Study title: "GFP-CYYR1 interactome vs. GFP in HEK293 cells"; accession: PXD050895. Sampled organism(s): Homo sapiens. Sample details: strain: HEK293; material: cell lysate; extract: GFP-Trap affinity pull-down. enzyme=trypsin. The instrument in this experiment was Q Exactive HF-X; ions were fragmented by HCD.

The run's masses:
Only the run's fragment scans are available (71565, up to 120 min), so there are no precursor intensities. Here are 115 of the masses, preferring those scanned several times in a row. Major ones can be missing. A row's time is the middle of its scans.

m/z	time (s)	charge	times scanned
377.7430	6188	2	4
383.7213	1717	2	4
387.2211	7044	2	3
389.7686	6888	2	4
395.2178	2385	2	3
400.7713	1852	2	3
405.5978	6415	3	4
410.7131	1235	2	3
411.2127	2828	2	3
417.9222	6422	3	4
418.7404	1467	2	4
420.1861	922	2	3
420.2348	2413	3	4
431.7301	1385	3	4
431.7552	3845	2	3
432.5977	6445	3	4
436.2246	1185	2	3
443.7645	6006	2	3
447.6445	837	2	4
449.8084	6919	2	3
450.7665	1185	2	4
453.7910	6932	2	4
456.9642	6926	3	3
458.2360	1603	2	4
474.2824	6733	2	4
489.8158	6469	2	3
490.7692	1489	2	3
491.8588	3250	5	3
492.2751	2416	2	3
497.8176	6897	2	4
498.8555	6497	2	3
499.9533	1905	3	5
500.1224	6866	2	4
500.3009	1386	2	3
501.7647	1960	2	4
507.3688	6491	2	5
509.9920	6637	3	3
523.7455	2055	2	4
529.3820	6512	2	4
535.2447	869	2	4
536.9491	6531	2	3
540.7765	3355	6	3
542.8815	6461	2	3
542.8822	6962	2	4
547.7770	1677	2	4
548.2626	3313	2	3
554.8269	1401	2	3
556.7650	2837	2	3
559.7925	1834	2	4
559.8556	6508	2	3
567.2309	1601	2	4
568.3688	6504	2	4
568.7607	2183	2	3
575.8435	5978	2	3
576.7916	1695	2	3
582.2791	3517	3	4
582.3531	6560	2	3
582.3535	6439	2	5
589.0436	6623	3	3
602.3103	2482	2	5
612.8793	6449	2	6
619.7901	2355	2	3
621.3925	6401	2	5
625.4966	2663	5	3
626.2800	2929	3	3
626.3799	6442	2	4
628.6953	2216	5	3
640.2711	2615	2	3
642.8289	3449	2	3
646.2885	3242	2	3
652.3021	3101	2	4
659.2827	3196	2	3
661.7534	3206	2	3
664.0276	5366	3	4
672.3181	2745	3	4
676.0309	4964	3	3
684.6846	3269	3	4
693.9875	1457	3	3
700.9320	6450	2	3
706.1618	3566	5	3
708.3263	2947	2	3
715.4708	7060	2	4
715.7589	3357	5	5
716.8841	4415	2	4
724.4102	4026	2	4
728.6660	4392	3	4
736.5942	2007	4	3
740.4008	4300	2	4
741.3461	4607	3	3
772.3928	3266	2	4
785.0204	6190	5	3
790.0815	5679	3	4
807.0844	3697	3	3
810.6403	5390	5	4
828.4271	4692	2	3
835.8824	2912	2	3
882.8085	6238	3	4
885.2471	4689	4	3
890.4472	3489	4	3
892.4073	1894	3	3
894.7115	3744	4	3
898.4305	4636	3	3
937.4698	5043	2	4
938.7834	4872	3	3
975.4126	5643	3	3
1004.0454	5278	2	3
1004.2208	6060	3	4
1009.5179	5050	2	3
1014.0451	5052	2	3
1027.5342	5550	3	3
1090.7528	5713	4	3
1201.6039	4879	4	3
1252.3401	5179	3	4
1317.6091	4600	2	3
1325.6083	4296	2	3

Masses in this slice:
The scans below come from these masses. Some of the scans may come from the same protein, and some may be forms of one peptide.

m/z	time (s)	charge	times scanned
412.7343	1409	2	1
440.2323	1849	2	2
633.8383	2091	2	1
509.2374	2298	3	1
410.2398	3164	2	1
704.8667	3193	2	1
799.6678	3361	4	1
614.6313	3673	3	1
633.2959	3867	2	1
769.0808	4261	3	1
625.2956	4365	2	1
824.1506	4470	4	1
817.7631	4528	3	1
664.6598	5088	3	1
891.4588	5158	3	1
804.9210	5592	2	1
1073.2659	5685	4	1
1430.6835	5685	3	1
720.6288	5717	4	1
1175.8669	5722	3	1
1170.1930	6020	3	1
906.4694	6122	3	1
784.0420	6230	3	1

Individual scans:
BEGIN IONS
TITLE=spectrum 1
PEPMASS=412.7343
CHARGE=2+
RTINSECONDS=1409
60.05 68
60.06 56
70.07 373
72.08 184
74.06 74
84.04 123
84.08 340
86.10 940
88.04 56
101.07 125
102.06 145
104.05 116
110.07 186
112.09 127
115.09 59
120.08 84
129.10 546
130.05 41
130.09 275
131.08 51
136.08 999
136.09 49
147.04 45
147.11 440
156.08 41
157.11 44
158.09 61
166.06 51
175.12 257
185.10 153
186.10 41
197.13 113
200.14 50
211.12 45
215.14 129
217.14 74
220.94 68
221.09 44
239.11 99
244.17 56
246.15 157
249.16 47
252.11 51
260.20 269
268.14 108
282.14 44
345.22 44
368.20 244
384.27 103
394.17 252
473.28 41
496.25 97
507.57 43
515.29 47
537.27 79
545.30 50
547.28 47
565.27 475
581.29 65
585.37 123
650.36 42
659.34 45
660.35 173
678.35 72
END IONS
Assigned peaks: y1 +K = 147.11, y2 +I = 260.20, b2 +[Gln->pyro-Glu]-QR = 268.14, b5 +PAE = 565.27, b6 +I = 678.35, y1-H2O = 129.10, y1-NH3 = 130.09, b6-H2O = 660.35, a1 = 84.04, a5 = 537.27, a6 = 650.36, Imm-P = 70.07, Imm-K-NH3 = 84.08, Imm-L/I = 86.10, Imm-Q = 101.07, Imm-E = 102.06, Imm-R-NH3 = 112.09
Sequences that fit:
1. [Gln->pyro-Glu]-QRPAEIK (fairly confident)

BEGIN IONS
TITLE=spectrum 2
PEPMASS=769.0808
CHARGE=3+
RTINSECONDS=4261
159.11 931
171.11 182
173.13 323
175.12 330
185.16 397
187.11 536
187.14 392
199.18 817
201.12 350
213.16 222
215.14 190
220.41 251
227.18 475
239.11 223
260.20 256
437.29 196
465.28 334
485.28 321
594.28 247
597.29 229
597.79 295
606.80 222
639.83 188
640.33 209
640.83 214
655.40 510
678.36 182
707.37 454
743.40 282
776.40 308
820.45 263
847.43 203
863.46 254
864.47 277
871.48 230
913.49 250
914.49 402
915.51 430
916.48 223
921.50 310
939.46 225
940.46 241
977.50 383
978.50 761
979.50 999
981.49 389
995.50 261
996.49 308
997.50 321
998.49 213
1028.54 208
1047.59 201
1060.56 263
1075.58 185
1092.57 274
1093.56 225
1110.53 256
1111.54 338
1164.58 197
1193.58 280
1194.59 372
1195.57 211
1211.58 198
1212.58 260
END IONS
Assigned peaks: y5 = 594.28, y6 +I = 707.37, y7 +I = 820.45, y8 +T = 921.50, b2 +SV = 187.11, b7 = 743.40, b10 +DGI = 1028.54, a2 = 159.11
Sequences that fit:
1. SVEEGKIDGIIDKTIIGDFQK (fairly confident)

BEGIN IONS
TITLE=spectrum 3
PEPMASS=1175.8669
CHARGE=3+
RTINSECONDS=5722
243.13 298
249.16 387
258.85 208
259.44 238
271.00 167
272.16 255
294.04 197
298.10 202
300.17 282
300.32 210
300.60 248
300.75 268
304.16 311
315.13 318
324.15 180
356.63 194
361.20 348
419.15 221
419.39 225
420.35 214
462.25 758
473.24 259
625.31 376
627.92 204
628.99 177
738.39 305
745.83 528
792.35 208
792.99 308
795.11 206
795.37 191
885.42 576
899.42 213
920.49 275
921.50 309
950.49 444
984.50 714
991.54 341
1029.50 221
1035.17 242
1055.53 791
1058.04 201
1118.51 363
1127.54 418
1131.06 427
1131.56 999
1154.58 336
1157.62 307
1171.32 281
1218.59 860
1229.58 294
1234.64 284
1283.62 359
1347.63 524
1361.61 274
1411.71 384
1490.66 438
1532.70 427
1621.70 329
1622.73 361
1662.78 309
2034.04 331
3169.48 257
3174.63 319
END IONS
Assigned peaks: y2 +WR = 361.20, y3 +T = 462.25, y4 +Y = 625.31, y5 +L = 738.39, y6 +M[Oxidation] = 885.42, y7 +V = 984.50, y8 +A = 1055.53, y9 +Y = 1218.59, y10 +E = 1347.63, y12 +GQ = 1532.70, b9 = 1029.50, b12 +SMN = 1361.61, b13 +E = 1490.66, b13++ = 745.83, b14 +M = 1621.70, y7-CH4SO = 920.49, y8-CH4SO = 991.54, b11-H2O = 1229.58, a2 = 249.16, internal-ATV = 272.16, internal-EGQ = 315.13, y7-CH4SO isotope = 921.50
Sequences that fit:
1. YIEQATVHSSMNEMLEEGQEYAVM[Oxidation]LYTWR picked at isotope +1 (confident)

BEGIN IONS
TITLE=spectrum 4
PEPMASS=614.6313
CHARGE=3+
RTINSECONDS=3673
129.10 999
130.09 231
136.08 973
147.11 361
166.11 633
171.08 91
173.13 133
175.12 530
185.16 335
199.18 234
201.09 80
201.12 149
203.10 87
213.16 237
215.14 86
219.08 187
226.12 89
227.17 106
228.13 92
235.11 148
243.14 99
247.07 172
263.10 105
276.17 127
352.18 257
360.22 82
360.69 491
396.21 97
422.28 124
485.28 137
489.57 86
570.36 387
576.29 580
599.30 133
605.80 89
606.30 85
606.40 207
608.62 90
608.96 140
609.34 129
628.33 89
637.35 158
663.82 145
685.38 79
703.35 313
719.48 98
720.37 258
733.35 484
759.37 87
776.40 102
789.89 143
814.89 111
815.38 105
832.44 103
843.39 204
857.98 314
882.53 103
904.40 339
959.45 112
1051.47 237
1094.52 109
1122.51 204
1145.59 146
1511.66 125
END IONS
Assigned peaks: y1 +R = 175.12, y2++ +R = 166.11, y5 +PYE = 720.37, y5++ = 360.69, y6++ +A = 396.21, y10++ = 599.30, y11++ +E = 663.82, y14+++ +MIR = 576.29, b2 +DM = 247.07, b8 = 904.40, b9 +F = 1051.47, b10 +A = 1122.51, b13 +PYE = 1511.66, y4-NH3 = 606.30, y5-NH3 = 703.35, y5-NH3++ = 352.18, y12-NH3++ = 733.35, y13-NH3++ = 789.89, a2 = 219.08, a10 = 1094.52, precursor-H2O+++ = 608.62, precursor-NH3+++ = 608.96, Imm-Y = 136.08
Sequences that fit:
1. DMIREVCGFAPYERR (confident)

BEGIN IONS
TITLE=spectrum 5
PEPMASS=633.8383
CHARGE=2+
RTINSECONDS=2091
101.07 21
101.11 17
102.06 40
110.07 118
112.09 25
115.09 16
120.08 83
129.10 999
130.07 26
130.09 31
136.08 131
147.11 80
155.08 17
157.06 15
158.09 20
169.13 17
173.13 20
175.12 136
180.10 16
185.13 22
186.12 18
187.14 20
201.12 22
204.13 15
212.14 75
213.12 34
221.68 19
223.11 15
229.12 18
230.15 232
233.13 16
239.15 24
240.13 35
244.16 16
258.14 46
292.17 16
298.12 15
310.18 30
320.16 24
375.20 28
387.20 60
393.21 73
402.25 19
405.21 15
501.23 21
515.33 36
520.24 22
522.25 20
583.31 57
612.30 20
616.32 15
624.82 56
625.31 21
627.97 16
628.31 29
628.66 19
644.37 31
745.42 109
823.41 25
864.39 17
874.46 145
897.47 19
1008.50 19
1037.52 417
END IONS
Assigned peaks: y1 +R = 175.12, y3 +NL = 402.25, y4 +L = 515.33, y5 +E = 644.37, y6 +T = 745.42, y7 +E = 874.46, y8 +Y = 1037.52, y9++ +K = 583.31, b2 +TK = 230.15, b3 +Y = 393.21, b4 +E = 522.25, y1-NH3 = 158.09, b2-H2O = 212.14, b2-NH3 = 213.12, b3-H2O = 375.20, internal-KY = 292.17, Imm-K = 101.11, Imm-E = 102.06, Imm-R-NH3 = 112.09, Imm-Y = 136.08
Sequences that fit:
1. TKYETELNLR (confident)

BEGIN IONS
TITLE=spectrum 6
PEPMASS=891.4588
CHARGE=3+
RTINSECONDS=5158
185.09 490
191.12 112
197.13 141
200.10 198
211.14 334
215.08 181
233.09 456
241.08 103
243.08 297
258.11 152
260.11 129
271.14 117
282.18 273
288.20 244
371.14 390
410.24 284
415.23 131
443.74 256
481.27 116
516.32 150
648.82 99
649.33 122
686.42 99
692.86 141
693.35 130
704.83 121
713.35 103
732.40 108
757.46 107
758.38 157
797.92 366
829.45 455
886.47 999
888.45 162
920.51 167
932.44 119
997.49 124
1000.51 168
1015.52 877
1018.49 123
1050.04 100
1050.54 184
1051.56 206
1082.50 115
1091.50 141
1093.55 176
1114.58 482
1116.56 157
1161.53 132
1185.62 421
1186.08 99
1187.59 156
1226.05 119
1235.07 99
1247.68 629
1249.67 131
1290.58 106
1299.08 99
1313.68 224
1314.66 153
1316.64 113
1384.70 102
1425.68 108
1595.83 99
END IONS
Assigned peaks: y2 +LR = 288.20, y4 +LD = 516.32, y6 +VA = 686.42, y7 +A = 757.46, y8 +Y = 920.51, y9 +M = 1051.56, y11 +PV = 1247.68, b12 = 1425.68, b12++ = 713.35, y18-H2O++ = 1050.54, b12-NH3++ = 704.83, a2 = 191.12
Sequences that fit:
1. AFQAHKEENWALPVMYAVALDLR (fairly confident)

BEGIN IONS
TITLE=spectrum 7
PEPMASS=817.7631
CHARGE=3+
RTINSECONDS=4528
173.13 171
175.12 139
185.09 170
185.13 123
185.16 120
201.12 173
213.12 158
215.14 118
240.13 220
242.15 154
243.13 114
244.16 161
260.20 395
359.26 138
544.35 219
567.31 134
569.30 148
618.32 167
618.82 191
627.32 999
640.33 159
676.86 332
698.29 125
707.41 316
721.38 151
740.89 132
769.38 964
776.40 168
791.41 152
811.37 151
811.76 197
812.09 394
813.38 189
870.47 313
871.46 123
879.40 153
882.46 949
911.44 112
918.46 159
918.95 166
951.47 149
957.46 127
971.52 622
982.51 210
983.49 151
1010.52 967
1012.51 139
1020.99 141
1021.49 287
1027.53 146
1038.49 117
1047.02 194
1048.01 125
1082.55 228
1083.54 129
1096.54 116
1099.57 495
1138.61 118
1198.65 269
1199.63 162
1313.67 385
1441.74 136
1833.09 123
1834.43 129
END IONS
Assigned peaks: y2 +LK = 260.20, y3 +V = 359.26, y4++ +Q = 244.16, y5 +G = 544.35, y6 +Y = 707.41, y7 +Y = 870.47, y8 +T = 971.52, y9 +Q = 1099.57, y10 +V = 1198.65, y11 +D = 1313.67, y12++ +K = 721.38, b2 +[Acetyl]-AA = 185.09, b5 +LRD = 569.30, b6 +A = 640.33, b7 +E = 769.38, b8 +I = 882.46, b9 +Q = 1010.52, b10 +K = 1138.61, b11++ +D = 627.32, b12++ +V = 676.86, b13++ +Q = 740.89, b14++ +T = 791.41, b18++ = 1047.02, b19++ +V = 1096.54, y9-NH3 = 1082.55, b11-H2O++ = 618.32, b18-NH3++ = 1038.49, precursor-H2O+++ = 811.76, precursor-NH3+++ = 812.09, internal-AL = 185.13, internal-EI-CO = 215.14, internal-IQ = 242.15, internal-EI = 243.13, b11-H2O++ isotope = 618.82
Sequences that fit:
1. [Acetyl]-AALRDAEIQKDVQTYYGQVLK (confident)

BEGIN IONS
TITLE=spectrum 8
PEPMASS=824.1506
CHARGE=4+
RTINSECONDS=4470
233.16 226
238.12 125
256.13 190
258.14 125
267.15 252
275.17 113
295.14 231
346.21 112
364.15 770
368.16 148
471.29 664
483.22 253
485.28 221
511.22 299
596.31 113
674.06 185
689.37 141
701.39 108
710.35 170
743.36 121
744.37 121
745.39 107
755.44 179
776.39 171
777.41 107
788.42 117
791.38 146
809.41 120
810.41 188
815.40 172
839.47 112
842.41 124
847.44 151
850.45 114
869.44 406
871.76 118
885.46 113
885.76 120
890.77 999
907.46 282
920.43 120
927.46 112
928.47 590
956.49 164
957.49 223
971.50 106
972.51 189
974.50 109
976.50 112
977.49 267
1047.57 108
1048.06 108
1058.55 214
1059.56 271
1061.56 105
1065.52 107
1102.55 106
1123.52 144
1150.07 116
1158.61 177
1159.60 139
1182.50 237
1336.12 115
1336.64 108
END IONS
Assigned peaks: y2 +QK = 275.17, y3 +A = 346.21, y6 +NQL = 701.39, y18++ = 1047.57, y23+++ = 871.76, y24+++ +G = 890.77, y25+++ +I = 928.47, y26+++ +F = 977.49, b3 +TDF = 364.15, b4 +F = 511.22, y2-NH3 = 258.14, y10-H2O++ = 596.31, b11-H2O = 1182.50
Sequences that fit:
1. TDFFIGGEEGM[Oxidation]AEKLITQTFSHHNQLAQK (fairly confident)

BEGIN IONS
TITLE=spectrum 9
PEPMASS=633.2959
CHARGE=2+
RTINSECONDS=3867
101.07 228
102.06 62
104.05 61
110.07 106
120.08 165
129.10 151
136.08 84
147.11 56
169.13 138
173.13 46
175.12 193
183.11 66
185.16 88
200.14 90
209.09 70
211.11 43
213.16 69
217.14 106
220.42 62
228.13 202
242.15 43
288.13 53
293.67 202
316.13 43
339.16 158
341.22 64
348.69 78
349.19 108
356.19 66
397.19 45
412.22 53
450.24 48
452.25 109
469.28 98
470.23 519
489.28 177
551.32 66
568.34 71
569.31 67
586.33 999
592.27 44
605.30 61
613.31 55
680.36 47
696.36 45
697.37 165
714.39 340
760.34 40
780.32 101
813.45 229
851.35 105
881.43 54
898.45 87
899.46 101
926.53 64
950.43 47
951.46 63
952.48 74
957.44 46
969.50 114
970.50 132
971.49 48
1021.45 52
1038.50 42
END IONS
Assigned peaks: y1 +R = 175.12, y3 +FQ = 450.24, y4 +Y = 613.31, y5 +M[Oxidation] = 760.34, y7 +NF = 1021.45, a2 = 217.14, Imm-Q = 101.07, Imm-M = 104.05, Imm-F = 120.08, Imm-Y = 136.08
Sequences that fit:
1. LMNFM[Oxidation]YFQR (fairly confident)

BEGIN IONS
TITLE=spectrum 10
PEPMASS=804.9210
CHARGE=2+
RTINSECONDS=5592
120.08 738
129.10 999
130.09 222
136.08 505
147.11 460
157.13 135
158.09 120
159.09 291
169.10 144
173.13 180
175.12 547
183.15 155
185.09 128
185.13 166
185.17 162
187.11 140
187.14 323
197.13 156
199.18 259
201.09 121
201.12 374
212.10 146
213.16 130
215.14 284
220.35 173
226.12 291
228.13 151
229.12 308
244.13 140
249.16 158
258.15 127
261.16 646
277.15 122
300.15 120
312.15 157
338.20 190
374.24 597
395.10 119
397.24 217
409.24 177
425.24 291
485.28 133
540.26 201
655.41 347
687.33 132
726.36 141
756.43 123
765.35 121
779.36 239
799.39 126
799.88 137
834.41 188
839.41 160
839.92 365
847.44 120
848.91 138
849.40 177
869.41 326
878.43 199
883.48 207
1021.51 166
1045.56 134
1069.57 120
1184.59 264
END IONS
Assigned peaks: y1 +K = 147.11, y2 +N = 261.16, y3 +I = 374.24, y6 +PAI = 655.41, y9 +WNN = 1069.57, y10 +D = 1184.59, b3 +[Gln->pyro-Glu]-QSL = 312.15, b4 +I = 425.24, b5 +D = 540.26, b6 +W = 726.36, y1-H2O = 129.10, y1-NH3 = 130.09, y2-NH3 = 244.13, a4 = 397.24, Imm-W = 159.09
Sequences that fit:
1. [Gln->pyro-Glu]-QSLIDWNNPAIINK (confident)

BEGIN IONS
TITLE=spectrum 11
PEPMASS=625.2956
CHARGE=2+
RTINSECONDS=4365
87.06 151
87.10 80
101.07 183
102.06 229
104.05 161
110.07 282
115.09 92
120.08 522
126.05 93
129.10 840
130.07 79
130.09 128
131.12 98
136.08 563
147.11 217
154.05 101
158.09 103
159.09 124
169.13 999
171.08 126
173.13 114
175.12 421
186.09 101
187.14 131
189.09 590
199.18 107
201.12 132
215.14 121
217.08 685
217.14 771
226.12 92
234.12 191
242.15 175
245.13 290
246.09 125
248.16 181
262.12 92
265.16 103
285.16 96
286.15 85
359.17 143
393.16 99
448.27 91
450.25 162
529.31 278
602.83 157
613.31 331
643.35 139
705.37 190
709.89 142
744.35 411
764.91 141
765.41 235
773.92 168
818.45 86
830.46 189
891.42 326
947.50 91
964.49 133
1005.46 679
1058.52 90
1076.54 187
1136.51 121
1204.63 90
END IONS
Compared with scan 9, the neutral mass is about 16.00 Da lighter. Shared peaks include that scan's y1, y3 and y4. Shifted by that mass: scan 9's y5 to 744.35, y7 to 1005.46.
Assigned peaks: y1 +R = 175.12, y3 +FQ = 450.25, y4 +Y = 613.31, y5 +M = 744.35, y6 +F = 891.42, y7 +N = 1005.46, y8 +M = 1136.51, b2 +LM = 245.13, b3 +N = 359.17, y1-NH3 = 158.09, y2-NH3 = 286.15, a2 = 217.14, internal-MNF = 393.16, Imm-N = 87.06, Imm-Q = 101.07, Imm-M = 104.05, Imm-F = 120.08, Imm-Y = 136.08
Sequences that fit:
1. LMNFMYFQR (confident)
Another precursor seems to contribute: SEIQTLKEEIEQSLTK [z=3] - y1 = 147.11, b2 = 217.08, y2 = 248.16, y4 = 448.27, y6 = 705.37, y8 = 947.50, y9 = 1076.54

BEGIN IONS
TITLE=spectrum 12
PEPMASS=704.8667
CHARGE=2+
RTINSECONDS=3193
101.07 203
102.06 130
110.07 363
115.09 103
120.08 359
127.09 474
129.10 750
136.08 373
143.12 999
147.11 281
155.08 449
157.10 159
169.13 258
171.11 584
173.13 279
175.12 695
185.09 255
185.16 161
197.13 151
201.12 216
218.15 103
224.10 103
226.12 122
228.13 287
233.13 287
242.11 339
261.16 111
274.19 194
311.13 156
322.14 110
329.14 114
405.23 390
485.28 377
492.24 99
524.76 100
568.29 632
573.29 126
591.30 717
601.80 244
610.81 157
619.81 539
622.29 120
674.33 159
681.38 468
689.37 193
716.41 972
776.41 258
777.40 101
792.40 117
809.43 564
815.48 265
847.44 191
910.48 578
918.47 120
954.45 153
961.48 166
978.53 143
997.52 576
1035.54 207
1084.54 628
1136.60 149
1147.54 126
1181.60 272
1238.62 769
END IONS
Assigned peaks: y1 +R = 175.12, y2 +V = 274.19, y3 +M = 405.23, y4 +Y = 568.29, y5 +L = 681.38, y6 +Q = 809.43, y7 +T = 910.48, y8 +S = 997.52, y9 +S = 1084.54, y10 +P = 1181.60, y10++ = 591.30, y11 +G = 1238.62, y11++ = 619.81, b2 +AV = 171.11, b3 +G = 228.13, y6-NH3 = 792.40, y11-H2O++ = 610.81, a2 = 143.12, internal-GP-CO = 127.09, internal-VG-CO = 129.10, internal-GP = 155.08, internal-VG = 157.10, internal-PS = 185.09, internal-GPS-H2O = 224.10, internal-GPS = 242.11, internal-GPSS = 329.14, Imm-Q = 101.07, Imm-Y = 136.08
Sequences that fit:
1. AVGPSSTQLYMVR (confident)

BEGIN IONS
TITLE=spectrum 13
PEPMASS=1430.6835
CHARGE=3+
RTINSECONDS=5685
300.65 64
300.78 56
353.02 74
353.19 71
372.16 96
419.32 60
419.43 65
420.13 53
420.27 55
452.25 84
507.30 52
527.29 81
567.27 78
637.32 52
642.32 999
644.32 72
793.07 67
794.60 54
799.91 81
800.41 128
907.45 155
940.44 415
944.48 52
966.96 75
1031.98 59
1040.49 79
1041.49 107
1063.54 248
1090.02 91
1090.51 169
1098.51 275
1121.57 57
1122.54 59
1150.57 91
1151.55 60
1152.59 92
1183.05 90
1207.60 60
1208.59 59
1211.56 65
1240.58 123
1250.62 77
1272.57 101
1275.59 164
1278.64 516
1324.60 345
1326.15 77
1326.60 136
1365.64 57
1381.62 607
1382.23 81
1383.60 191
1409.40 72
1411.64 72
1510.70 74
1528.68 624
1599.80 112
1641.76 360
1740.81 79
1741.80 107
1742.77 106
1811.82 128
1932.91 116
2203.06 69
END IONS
Assigned peaks: y4 = 452.25, y5 +D = 567.27, y8 +PFE = 940.44, y9 +T = 1041.49, y10 +G = 1098.51, y12 +PE = 1324.60, y13 +G = 1381.62, y14 +F = 1528.68, y15 +I = 1641.76, y16 +V = 1740.81, b4 = 527.29, b5 +D = 642.32, b8 +PPA = 907.45, b10 +GV = 1063.54, b11 +S = 1150.57, b12 +G = 1207.60, b13 +A = 1278.64, b19 = 1932.91, b19++ = 966.96, b20++ +M[Oxidation] = 1040.49, b21++ +V = 1090.02, b22++ +W = 1183.05, b24++ +NA = 1275.59, b20-NH3++ = 1031.98, internal-WNA = 372.16, b21++ isotope = 1090.51, y16 isotope = 1741.80
Sequences that fit:
1. RLQEDPPAGVSGAPSENNIM[Oxidation]VWNAVIFGPEGTPFEDGTFK (confident)

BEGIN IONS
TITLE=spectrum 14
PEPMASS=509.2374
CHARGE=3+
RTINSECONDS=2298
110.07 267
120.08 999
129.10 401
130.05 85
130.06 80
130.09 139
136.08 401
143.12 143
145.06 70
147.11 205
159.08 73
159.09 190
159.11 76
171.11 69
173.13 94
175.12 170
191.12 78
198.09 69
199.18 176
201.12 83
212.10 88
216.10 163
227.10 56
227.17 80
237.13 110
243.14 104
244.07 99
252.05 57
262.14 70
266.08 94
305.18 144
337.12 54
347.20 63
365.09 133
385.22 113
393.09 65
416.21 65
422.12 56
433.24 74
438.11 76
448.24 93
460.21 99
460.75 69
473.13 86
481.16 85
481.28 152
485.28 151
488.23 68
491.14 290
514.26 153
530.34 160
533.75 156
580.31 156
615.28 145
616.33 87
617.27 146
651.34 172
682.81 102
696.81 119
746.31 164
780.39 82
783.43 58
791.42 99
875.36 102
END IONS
Assigned peaks: y1 +K = 147.11, y3 +GT = 305.18, y4 +Q = 433.24, y5 +F = 580.31, y6 +A = 651.34, y7 +E = 780.39, b3 +RLD = 385.22, b4 +E = 514.26, b5 +C = 617.27, b6 +E = 746.31, b7 +E = 875.36, y1-H2O = 129.10, y1-NH3 = 130.09, y4-NH3 = 416.21, Imm-F = 120.08
Sequences that fit:
1. RLDECEEAFQGTK (confident)

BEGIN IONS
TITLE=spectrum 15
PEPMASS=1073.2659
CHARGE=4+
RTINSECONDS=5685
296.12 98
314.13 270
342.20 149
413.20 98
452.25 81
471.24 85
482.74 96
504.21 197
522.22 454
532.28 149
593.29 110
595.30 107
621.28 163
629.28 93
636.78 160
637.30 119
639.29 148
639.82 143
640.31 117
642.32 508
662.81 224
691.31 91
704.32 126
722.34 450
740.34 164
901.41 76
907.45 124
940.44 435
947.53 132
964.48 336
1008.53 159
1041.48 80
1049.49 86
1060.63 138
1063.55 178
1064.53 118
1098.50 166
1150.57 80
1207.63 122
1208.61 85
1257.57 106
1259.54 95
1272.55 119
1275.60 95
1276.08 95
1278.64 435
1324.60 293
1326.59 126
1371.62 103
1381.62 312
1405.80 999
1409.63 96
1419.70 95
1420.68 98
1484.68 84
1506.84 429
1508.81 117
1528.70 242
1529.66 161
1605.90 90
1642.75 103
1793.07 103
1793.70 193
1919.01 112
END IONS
The same neutral mass as scan 13, at another charge and at about the same time. The peaks in common include that scan's b24++, y4, y8, y9, y10, y12, y13 and y14.
Assigned peaks: y4 = 452.25, y8 = 940.44, y9 +T = 1041.48, y10 +G = 1098.50, y12 +PE = 1324.60, y12++ = 662.81, y13 +G = 1381.62, y13++ = 691.31, y14 +F = 1528.70, b5 = 642.32, b8 +PPA = 907.45, b9 +G = 964.48, b9++ = 482.74, b10 +V = 1063.55, b10++ = 532.28, b11 +S = 1150.57, b13 +GA = 1278.64, b13++ = 639.82, b24++ = 1275.60, y7-H2O++ = 413.20, b6-NH3 = 722.34, b12-H2O++ = 595.30, internal-PSE-H2O = 296.12, internal-PSE = 314.13, internal-VWNA = 471.24
Sequences that fit:
1. RLQEDPPAGVSGAPSENNIM[Oxidation]VWNAVIFGPEGTPFEDGTFK (fairly confident)
Another precursor seems to contribute: EPPTDVTPTFLTTGVLSTLR [z=2] - b6 = 639.29, b7 = 740.34, y10 = 1060.63, y13 = 1405.80, y14 = 1506.84, y15 = 1605.90

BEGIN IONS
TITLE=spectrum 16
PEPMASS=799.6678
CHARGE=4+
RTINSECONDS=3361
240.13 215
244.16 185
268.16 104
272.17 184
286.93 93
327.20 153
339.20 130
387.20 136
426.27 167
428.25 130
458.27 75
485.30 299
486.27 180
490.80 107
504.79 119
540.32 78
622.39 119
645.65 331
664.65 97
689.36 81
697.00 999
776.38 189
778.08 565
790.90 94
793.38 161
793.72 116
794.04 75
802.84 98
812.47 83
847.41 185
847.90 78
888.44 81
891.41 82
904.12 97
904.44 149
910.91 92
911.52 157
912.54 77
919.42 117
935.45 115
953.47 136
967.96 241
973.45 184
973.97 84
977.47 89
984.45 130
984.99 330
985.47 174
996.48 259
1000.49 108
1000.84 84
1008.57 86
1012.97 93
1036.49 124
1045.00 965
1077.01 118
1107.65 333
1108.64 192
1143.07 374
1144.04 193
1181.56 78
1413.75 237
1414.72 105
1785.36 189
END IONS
Assigned peaks: y5 = 485.30, y17++ = 847.41, y19++ +GS = 919.42, y20++ +P = 967.96, y20+++ = 645.65, y21++ +G = 996.48, y21+++ = 664.65, y22++ +P = 1045.00, y22+++ = 697.00, y24++ +PV = 1143.07, y28+++ = 904.12, y31+++ +AAF = 1000.49, b3 +VPA = 268.16, b4 +A = 339.20, b5 +F = 486.27, b8 +PTK = 812.47, b9 +V = 911.52, b10 +P = 1008.57, b10++ = 504.79, b11 +V = 1107.65, b28+++ = 904.44, y19-NH3++ = 910.91, y22-NH3++ = 1036.49, a5 = 458.27, internal-PAA = 240.13, internal-PTK = 327.20, internal-PAAF = 387.20, internal-PTKV = 426.27, internal-PTKVPV = 622.39
Sequences that fit:
1. VPAAFPTKVPVPGPGSGGNGPEREGPEEPGLAK (fairly confident)

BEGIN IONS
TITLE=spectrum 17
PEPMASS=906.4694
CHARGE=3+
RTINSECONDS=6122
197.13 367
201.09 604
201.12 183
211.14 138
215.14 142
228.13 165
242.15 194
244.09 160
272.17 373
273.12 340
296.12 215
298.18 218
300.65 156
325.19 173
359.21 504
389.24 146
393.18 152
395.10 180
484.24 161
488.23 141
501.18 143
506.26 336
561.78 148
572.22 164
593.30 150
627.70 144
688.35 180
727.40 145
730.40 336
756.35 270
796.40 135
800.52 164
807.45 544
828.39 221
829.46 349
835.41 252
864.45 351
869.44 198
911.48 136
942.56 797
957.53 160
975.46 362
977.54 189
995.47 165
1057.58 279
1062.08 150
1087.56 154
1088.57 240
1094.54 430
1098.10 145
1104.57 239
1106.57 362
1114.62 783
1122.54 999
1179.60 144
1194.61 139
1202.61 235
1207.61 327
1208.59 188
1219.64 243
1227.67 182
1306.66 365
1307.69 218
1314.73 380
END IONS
Assigned peaks: y3 +LEK = 389.24, y6 +NNL = 730.40, y7 +V = 829.46, y8 +Q = 957.53, y10 +CF = 1207.61, y20++ = 1202.61, b2 +EA = 201.09, y9-NH3 = 1087.56
Sequences that fit:
1. EALPTWDKQIQSLCFQVNNLLEK (fairly confident)

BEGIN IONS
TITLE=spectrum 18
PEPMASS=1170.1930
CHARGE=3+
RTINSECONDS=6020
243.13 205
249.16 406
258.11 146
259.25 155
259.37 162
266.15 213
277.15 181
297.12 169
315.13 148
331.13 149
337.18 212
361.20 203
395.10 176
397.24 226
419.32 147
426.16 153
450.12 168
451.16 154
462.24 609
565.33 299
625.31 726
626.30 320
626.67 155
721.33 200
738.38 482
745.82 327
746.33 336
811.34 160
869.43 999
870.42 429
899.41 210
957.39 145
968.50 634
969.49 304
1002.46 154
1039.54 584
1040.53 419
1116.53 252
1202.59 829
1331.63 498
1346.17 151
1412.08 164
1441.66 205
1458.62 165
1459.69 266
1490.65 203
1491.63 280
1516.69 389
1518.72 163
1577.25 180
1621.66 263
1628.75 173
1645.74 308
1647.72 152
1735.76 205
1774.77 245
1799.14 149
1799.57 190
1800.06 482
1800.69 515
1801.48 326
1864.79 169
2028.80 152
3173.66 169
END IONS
Assigned peaks: y2 +WR = 361.20, y3 +T = 462.24, y4 +Y = 625.31, y5 +L = 738.38, y6 +M = 869.43, y7 +V = 968.50, y8 +A = 1039.54, y9 +Y = 1202.59, y10 +E = 1331.63, y11 +Q = 1459.69, y13 +EG = 1645.74, b2 +YI = 277.15, b10 = 1116.53, b13 +MNE = 1490.65, b13++ = 745.82, b14++ +M = 811.34, y13-NH3 = 1628.75, a2 = 249.16, internal-IE = 243.13, internal-EQ = 258.11, internal-EGQ-H2O = 297.12, internal-EGQ = 315.13, b13++ isotope = 746.33
Sequences that fit:
1. YIEQATVHSSMNEMLEEGQEYAVMLYTWR (fairly confident)

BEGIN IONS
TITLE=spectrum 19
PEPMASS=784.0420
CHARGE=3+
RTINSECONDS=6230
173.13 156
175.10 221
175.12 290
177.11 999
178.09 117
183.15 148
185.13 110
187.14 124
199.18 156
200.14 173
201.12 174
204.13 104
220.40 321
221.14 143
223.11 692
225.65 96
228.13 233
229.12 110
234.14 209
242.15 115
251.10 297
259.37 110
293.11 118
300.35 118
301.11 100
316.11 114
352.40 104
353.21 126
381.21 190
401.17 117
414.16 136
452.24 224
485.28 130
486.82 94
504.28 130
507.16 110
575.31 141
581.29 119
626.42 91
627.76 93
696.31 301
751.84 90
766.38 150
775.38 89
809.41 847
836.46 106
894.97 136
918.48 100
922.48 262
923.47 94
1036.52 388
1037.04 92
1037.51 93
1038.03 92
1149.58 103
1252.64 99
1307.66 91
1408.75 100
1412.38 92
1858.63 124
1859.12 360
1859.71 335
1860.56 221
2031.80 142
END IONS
Assigned peaks: y2 +SK = 234.14, y3 +F = 381.21, y4 +A = 452.24, y5 +E = 581.29, y6 +D = 696.31, y7 +I = 809.41, y8 +I = 922.48, y9 +N = 1036.52, y10++ +I = 575.31, y12 +SA = 1307.66, b2 +SY = 251.10, b3 +Y = 414.16, a2 = 223.11, internal-AND = 301.11, internal-DEA = 316.11
Sequences that fit:
1. SYYEANDVTSAINIIDEAFSK (confident)

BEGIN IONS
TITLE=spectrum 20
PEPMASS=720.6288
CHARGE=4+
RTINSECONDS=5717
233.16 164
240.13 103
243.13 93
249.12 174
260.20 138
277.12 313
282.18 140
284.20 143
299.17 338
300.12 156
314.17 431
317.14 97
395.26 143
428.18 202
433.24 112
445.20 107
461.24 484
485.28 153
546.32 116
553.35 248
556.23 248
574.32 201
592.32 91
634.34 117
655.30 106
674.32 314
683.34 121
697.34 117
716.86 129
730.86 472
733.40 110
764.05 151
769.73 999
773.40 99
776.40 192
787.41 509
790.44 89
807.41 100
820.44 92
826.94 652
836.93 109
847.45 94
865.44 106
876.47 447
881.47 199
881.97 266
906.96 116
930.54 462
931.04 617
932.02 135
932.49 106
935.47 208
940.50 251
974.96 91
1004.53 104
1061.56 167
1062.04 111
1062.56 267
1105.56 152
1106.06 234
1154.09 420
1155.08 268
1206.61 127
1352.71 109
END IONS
Assigned peaks: y6 = 634.34, y7 +V = 733.40, y8 +S = 820.44, y9 +D = 935.47, y12 +GTL = 1206.61, b14++ = 674.32, b15++ +L = 730.86, b16++ +L = 787.41, b17++ +V = 836.93, b18++ +G = 865.44, y28-H2O++ = 1352.71, b19-H2O++ = 906.96
Sequences that fit:
1. RRGYGEEGGGGLTGLLVGTLDSVLDSTAK picked at isotope +1 (fairly confident)

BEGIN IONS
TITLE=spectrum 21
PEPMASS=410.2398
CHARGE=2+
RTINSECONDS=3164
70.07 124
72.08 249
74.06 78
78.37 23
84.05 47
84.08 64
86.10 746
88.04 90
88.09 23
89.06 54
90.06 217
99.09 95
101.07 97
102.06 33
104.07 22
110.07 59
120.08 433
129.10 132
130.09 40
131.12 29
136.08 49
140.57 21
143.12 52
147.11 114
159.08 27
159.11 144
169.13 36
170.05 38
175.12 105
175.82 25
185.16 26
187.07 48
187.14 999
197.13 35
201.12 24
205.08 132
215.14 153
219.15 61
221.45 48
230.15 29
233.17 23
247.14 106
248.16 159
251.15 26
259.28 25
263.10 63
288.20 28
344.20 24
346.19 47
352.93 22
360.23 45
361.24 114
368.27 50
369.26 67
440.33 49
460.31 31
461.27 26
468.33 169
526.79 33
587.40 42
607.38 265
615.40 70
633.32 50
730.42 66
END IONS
Assigned peaks: y1 +A = 90.06, y2 +D = 205.08, b3 +RLV = 369.26, b4 +V = 468.33, b5 +F = 615.40, b6 +D = 730.42, y2-H2O = 187.07, a4 = 440.33, a5 = 587.40, Imm-V = 72.08, Imm-L/I = 86.10, Imm-D = 88.04, Imm-F = 120.08
Sequences that fit:
1. RLVVFDA (doubtful)

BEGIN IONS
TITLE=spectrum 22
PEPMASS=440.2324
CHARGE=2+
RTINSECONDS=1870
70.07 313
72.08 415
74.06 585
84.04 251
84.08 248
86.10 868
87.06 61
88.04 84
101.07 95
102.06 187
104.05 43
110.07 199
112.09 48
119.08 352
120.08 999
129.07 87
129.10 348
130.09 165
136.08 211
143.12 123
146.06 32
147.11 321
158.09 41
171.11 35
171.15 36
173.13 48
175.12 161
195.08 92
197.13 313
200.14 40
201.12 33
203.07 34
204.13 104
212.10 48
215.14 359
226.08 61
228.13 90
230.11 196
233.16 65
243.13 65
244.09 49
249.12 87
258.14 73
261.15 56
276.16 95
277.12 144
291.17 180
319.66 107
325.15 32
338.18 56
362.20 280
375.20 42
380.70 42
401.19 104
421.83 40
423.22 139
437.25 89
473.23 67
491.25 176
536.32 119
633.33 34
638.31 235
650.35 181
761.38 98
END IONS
Assigned peaks: y1 +K = 147.11, y2 +E = 276.16, y3 +F = 423.22, y5 +NL = 650.35, b2 +TQ = 230.11, y1-H2O = 129.10, y1-NH3 = 130.09, y2-H2O = 258.14, y5-NH3 = 633.33, y6-NH3 = 761.38, y6-H2O++ = 380.70, b2-H2O = 212.10, a1 = 74.06, internal-NLF = 375.20, Imm-E-H2O = 84.04, Imm-K-NH3 = 84.08, Imm-L/I = 86.10, Imm-N = 87.06, Imm-Q = 101.07, Imm-E = 102.06, Imm-F = 120.08
Sequences that fit:
1. TQNLFEK (confident)

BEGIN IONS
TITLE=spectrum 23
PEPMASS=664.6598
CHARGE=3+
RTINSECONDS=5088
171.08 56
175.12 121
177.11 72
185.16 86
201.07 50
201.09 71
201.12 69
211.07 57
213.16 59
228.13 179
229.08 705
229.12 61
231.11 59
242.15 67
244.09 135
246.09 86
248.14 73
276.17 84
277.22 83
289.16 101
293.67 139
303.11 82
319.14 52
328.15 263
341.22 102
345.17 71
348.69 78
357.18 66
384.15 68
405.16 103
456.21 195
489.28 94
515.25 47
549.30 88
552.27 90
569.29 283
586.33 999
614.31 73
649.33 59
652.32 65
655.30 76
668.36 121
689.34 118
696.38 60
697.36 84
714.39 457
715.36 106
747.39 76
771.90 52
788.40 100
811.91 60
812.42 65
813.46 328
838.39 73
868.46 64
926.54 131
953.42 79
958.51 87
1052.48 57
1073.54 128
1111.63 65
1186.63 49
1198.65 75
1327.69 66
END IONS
Assigned peaks: y1 +R = 175.12, y2 +T = 276.17, y4 +FE = 552.27, y5 +H = 689.34, y5++ = 345.17, y6 +V = 788.40, y8 +GI = 958.51, y9 +D = 1073.54, y10 +I = 1186.63, y12++ +DQ = 715.36, y13++ +I = 771.90, b2 +MN = 246.09, b3 +G = 303.11, y11-NH3++ = 649.33
Sequences that fit:
1. MNGFIDQIDGIVHFETR (confident)

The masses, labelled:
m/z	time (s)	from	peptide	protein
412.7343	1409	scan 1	[Gln->pyro-Glu]-QRPAEIK	KRT14 (or a close relative), a contaminant
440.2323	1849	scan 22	TQNLFEK	DCP1B
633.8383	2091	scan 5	TKYETELNLR	KRT14 (or a close relative), a contaminant
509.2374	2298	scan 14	RLDECEEAFQGTK	PSME3
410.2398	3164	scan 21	RLVVFDA (only a guess)	POLR2K, if the peptide is right
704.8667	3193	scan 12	AVGPSSTQLYMVR	CYFIP1
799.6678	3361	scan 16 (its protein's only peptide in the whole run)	VPAAFPTKVPVPGPGSGGNGPEREGPEEPGLAK	FAM83H (rests on one peptide)
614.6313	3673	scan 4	DMIREVCGFAPYERR	RPL36
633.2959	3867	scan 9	LMNFM[Oxidation]YFQR	CYFIP1
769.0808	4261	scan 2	SVEEGKIDGIIDKTIIGDFQK	SYAP1
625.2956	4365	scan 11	LMNFMYFQR	CYFIP1
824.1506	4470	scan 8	TDFFIGGEEGM[Oxidation]AEKLITQTFSHHNQLAQK	NUDC
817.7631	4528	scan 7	[Acetyl]-AALRDAEIQKDVQTYYGQVLK	AS3MT
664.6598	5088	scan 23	MNGFIDQIDGIVHFETR	COPS4
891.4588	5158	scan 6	AFQAHKEENWALPVMYAVALDLR	PCID2
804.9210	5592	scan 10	[Gln->pyro-Glu]-QSLIDWNNPAIINK	ECPAS
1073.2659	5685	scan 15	RLQEDPPAGVSGAPSENNIM[Oxidation]VWNAVIFGPEGTPFEDGTFK	UBE2A
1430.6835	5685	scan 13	RLQEDPPAGVSGAPSENNIM[Oxidation]VWNAVIFGPEGTPFEDGTFK	UBE2A
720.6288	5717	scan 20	RRGYGEEGGGGLTGLLVGTLDSVLDSTAK picked at isotope +1	TBC1D8B
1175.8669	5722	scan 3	YIEQATVHSSMNEMLEEGQEYAVM[Oxidation]LYTWR picked at isotope +1	CYFIP1
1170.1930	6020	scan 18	YIEQATVHSSMNEMLEEGQEYAVMLYTWR	CYFIP1
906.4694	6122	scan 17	EALPTWDKQIQSLCFQVNNLLEK	COPS4
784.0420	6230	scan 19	SYYEANDVTSAINIIDEAFSK	GTF3C3

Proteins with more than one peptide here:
- Scans 1 and 5: 2 peptides of Keratin, type I cytoskeletal 14 (KRT14, P02533), a common contaminant. These scans cover residues 154-160 and 202-211 of its 472 residues.
- Scans 3, 9, 11, 12 and 18: 3 peptides of Cytoplasmic FMR1-interacting protein 1 (CYFIP1, Q7L576). These scans cover residues 59-87, 122-130 and 551-563 of its 1253 residues.
- Scans 17 and 23: 2 peptides of COP9 signalosome complex subunit 4 (COPS4, Q9BT78). These scans cover residues 348-387 of its 406 residues.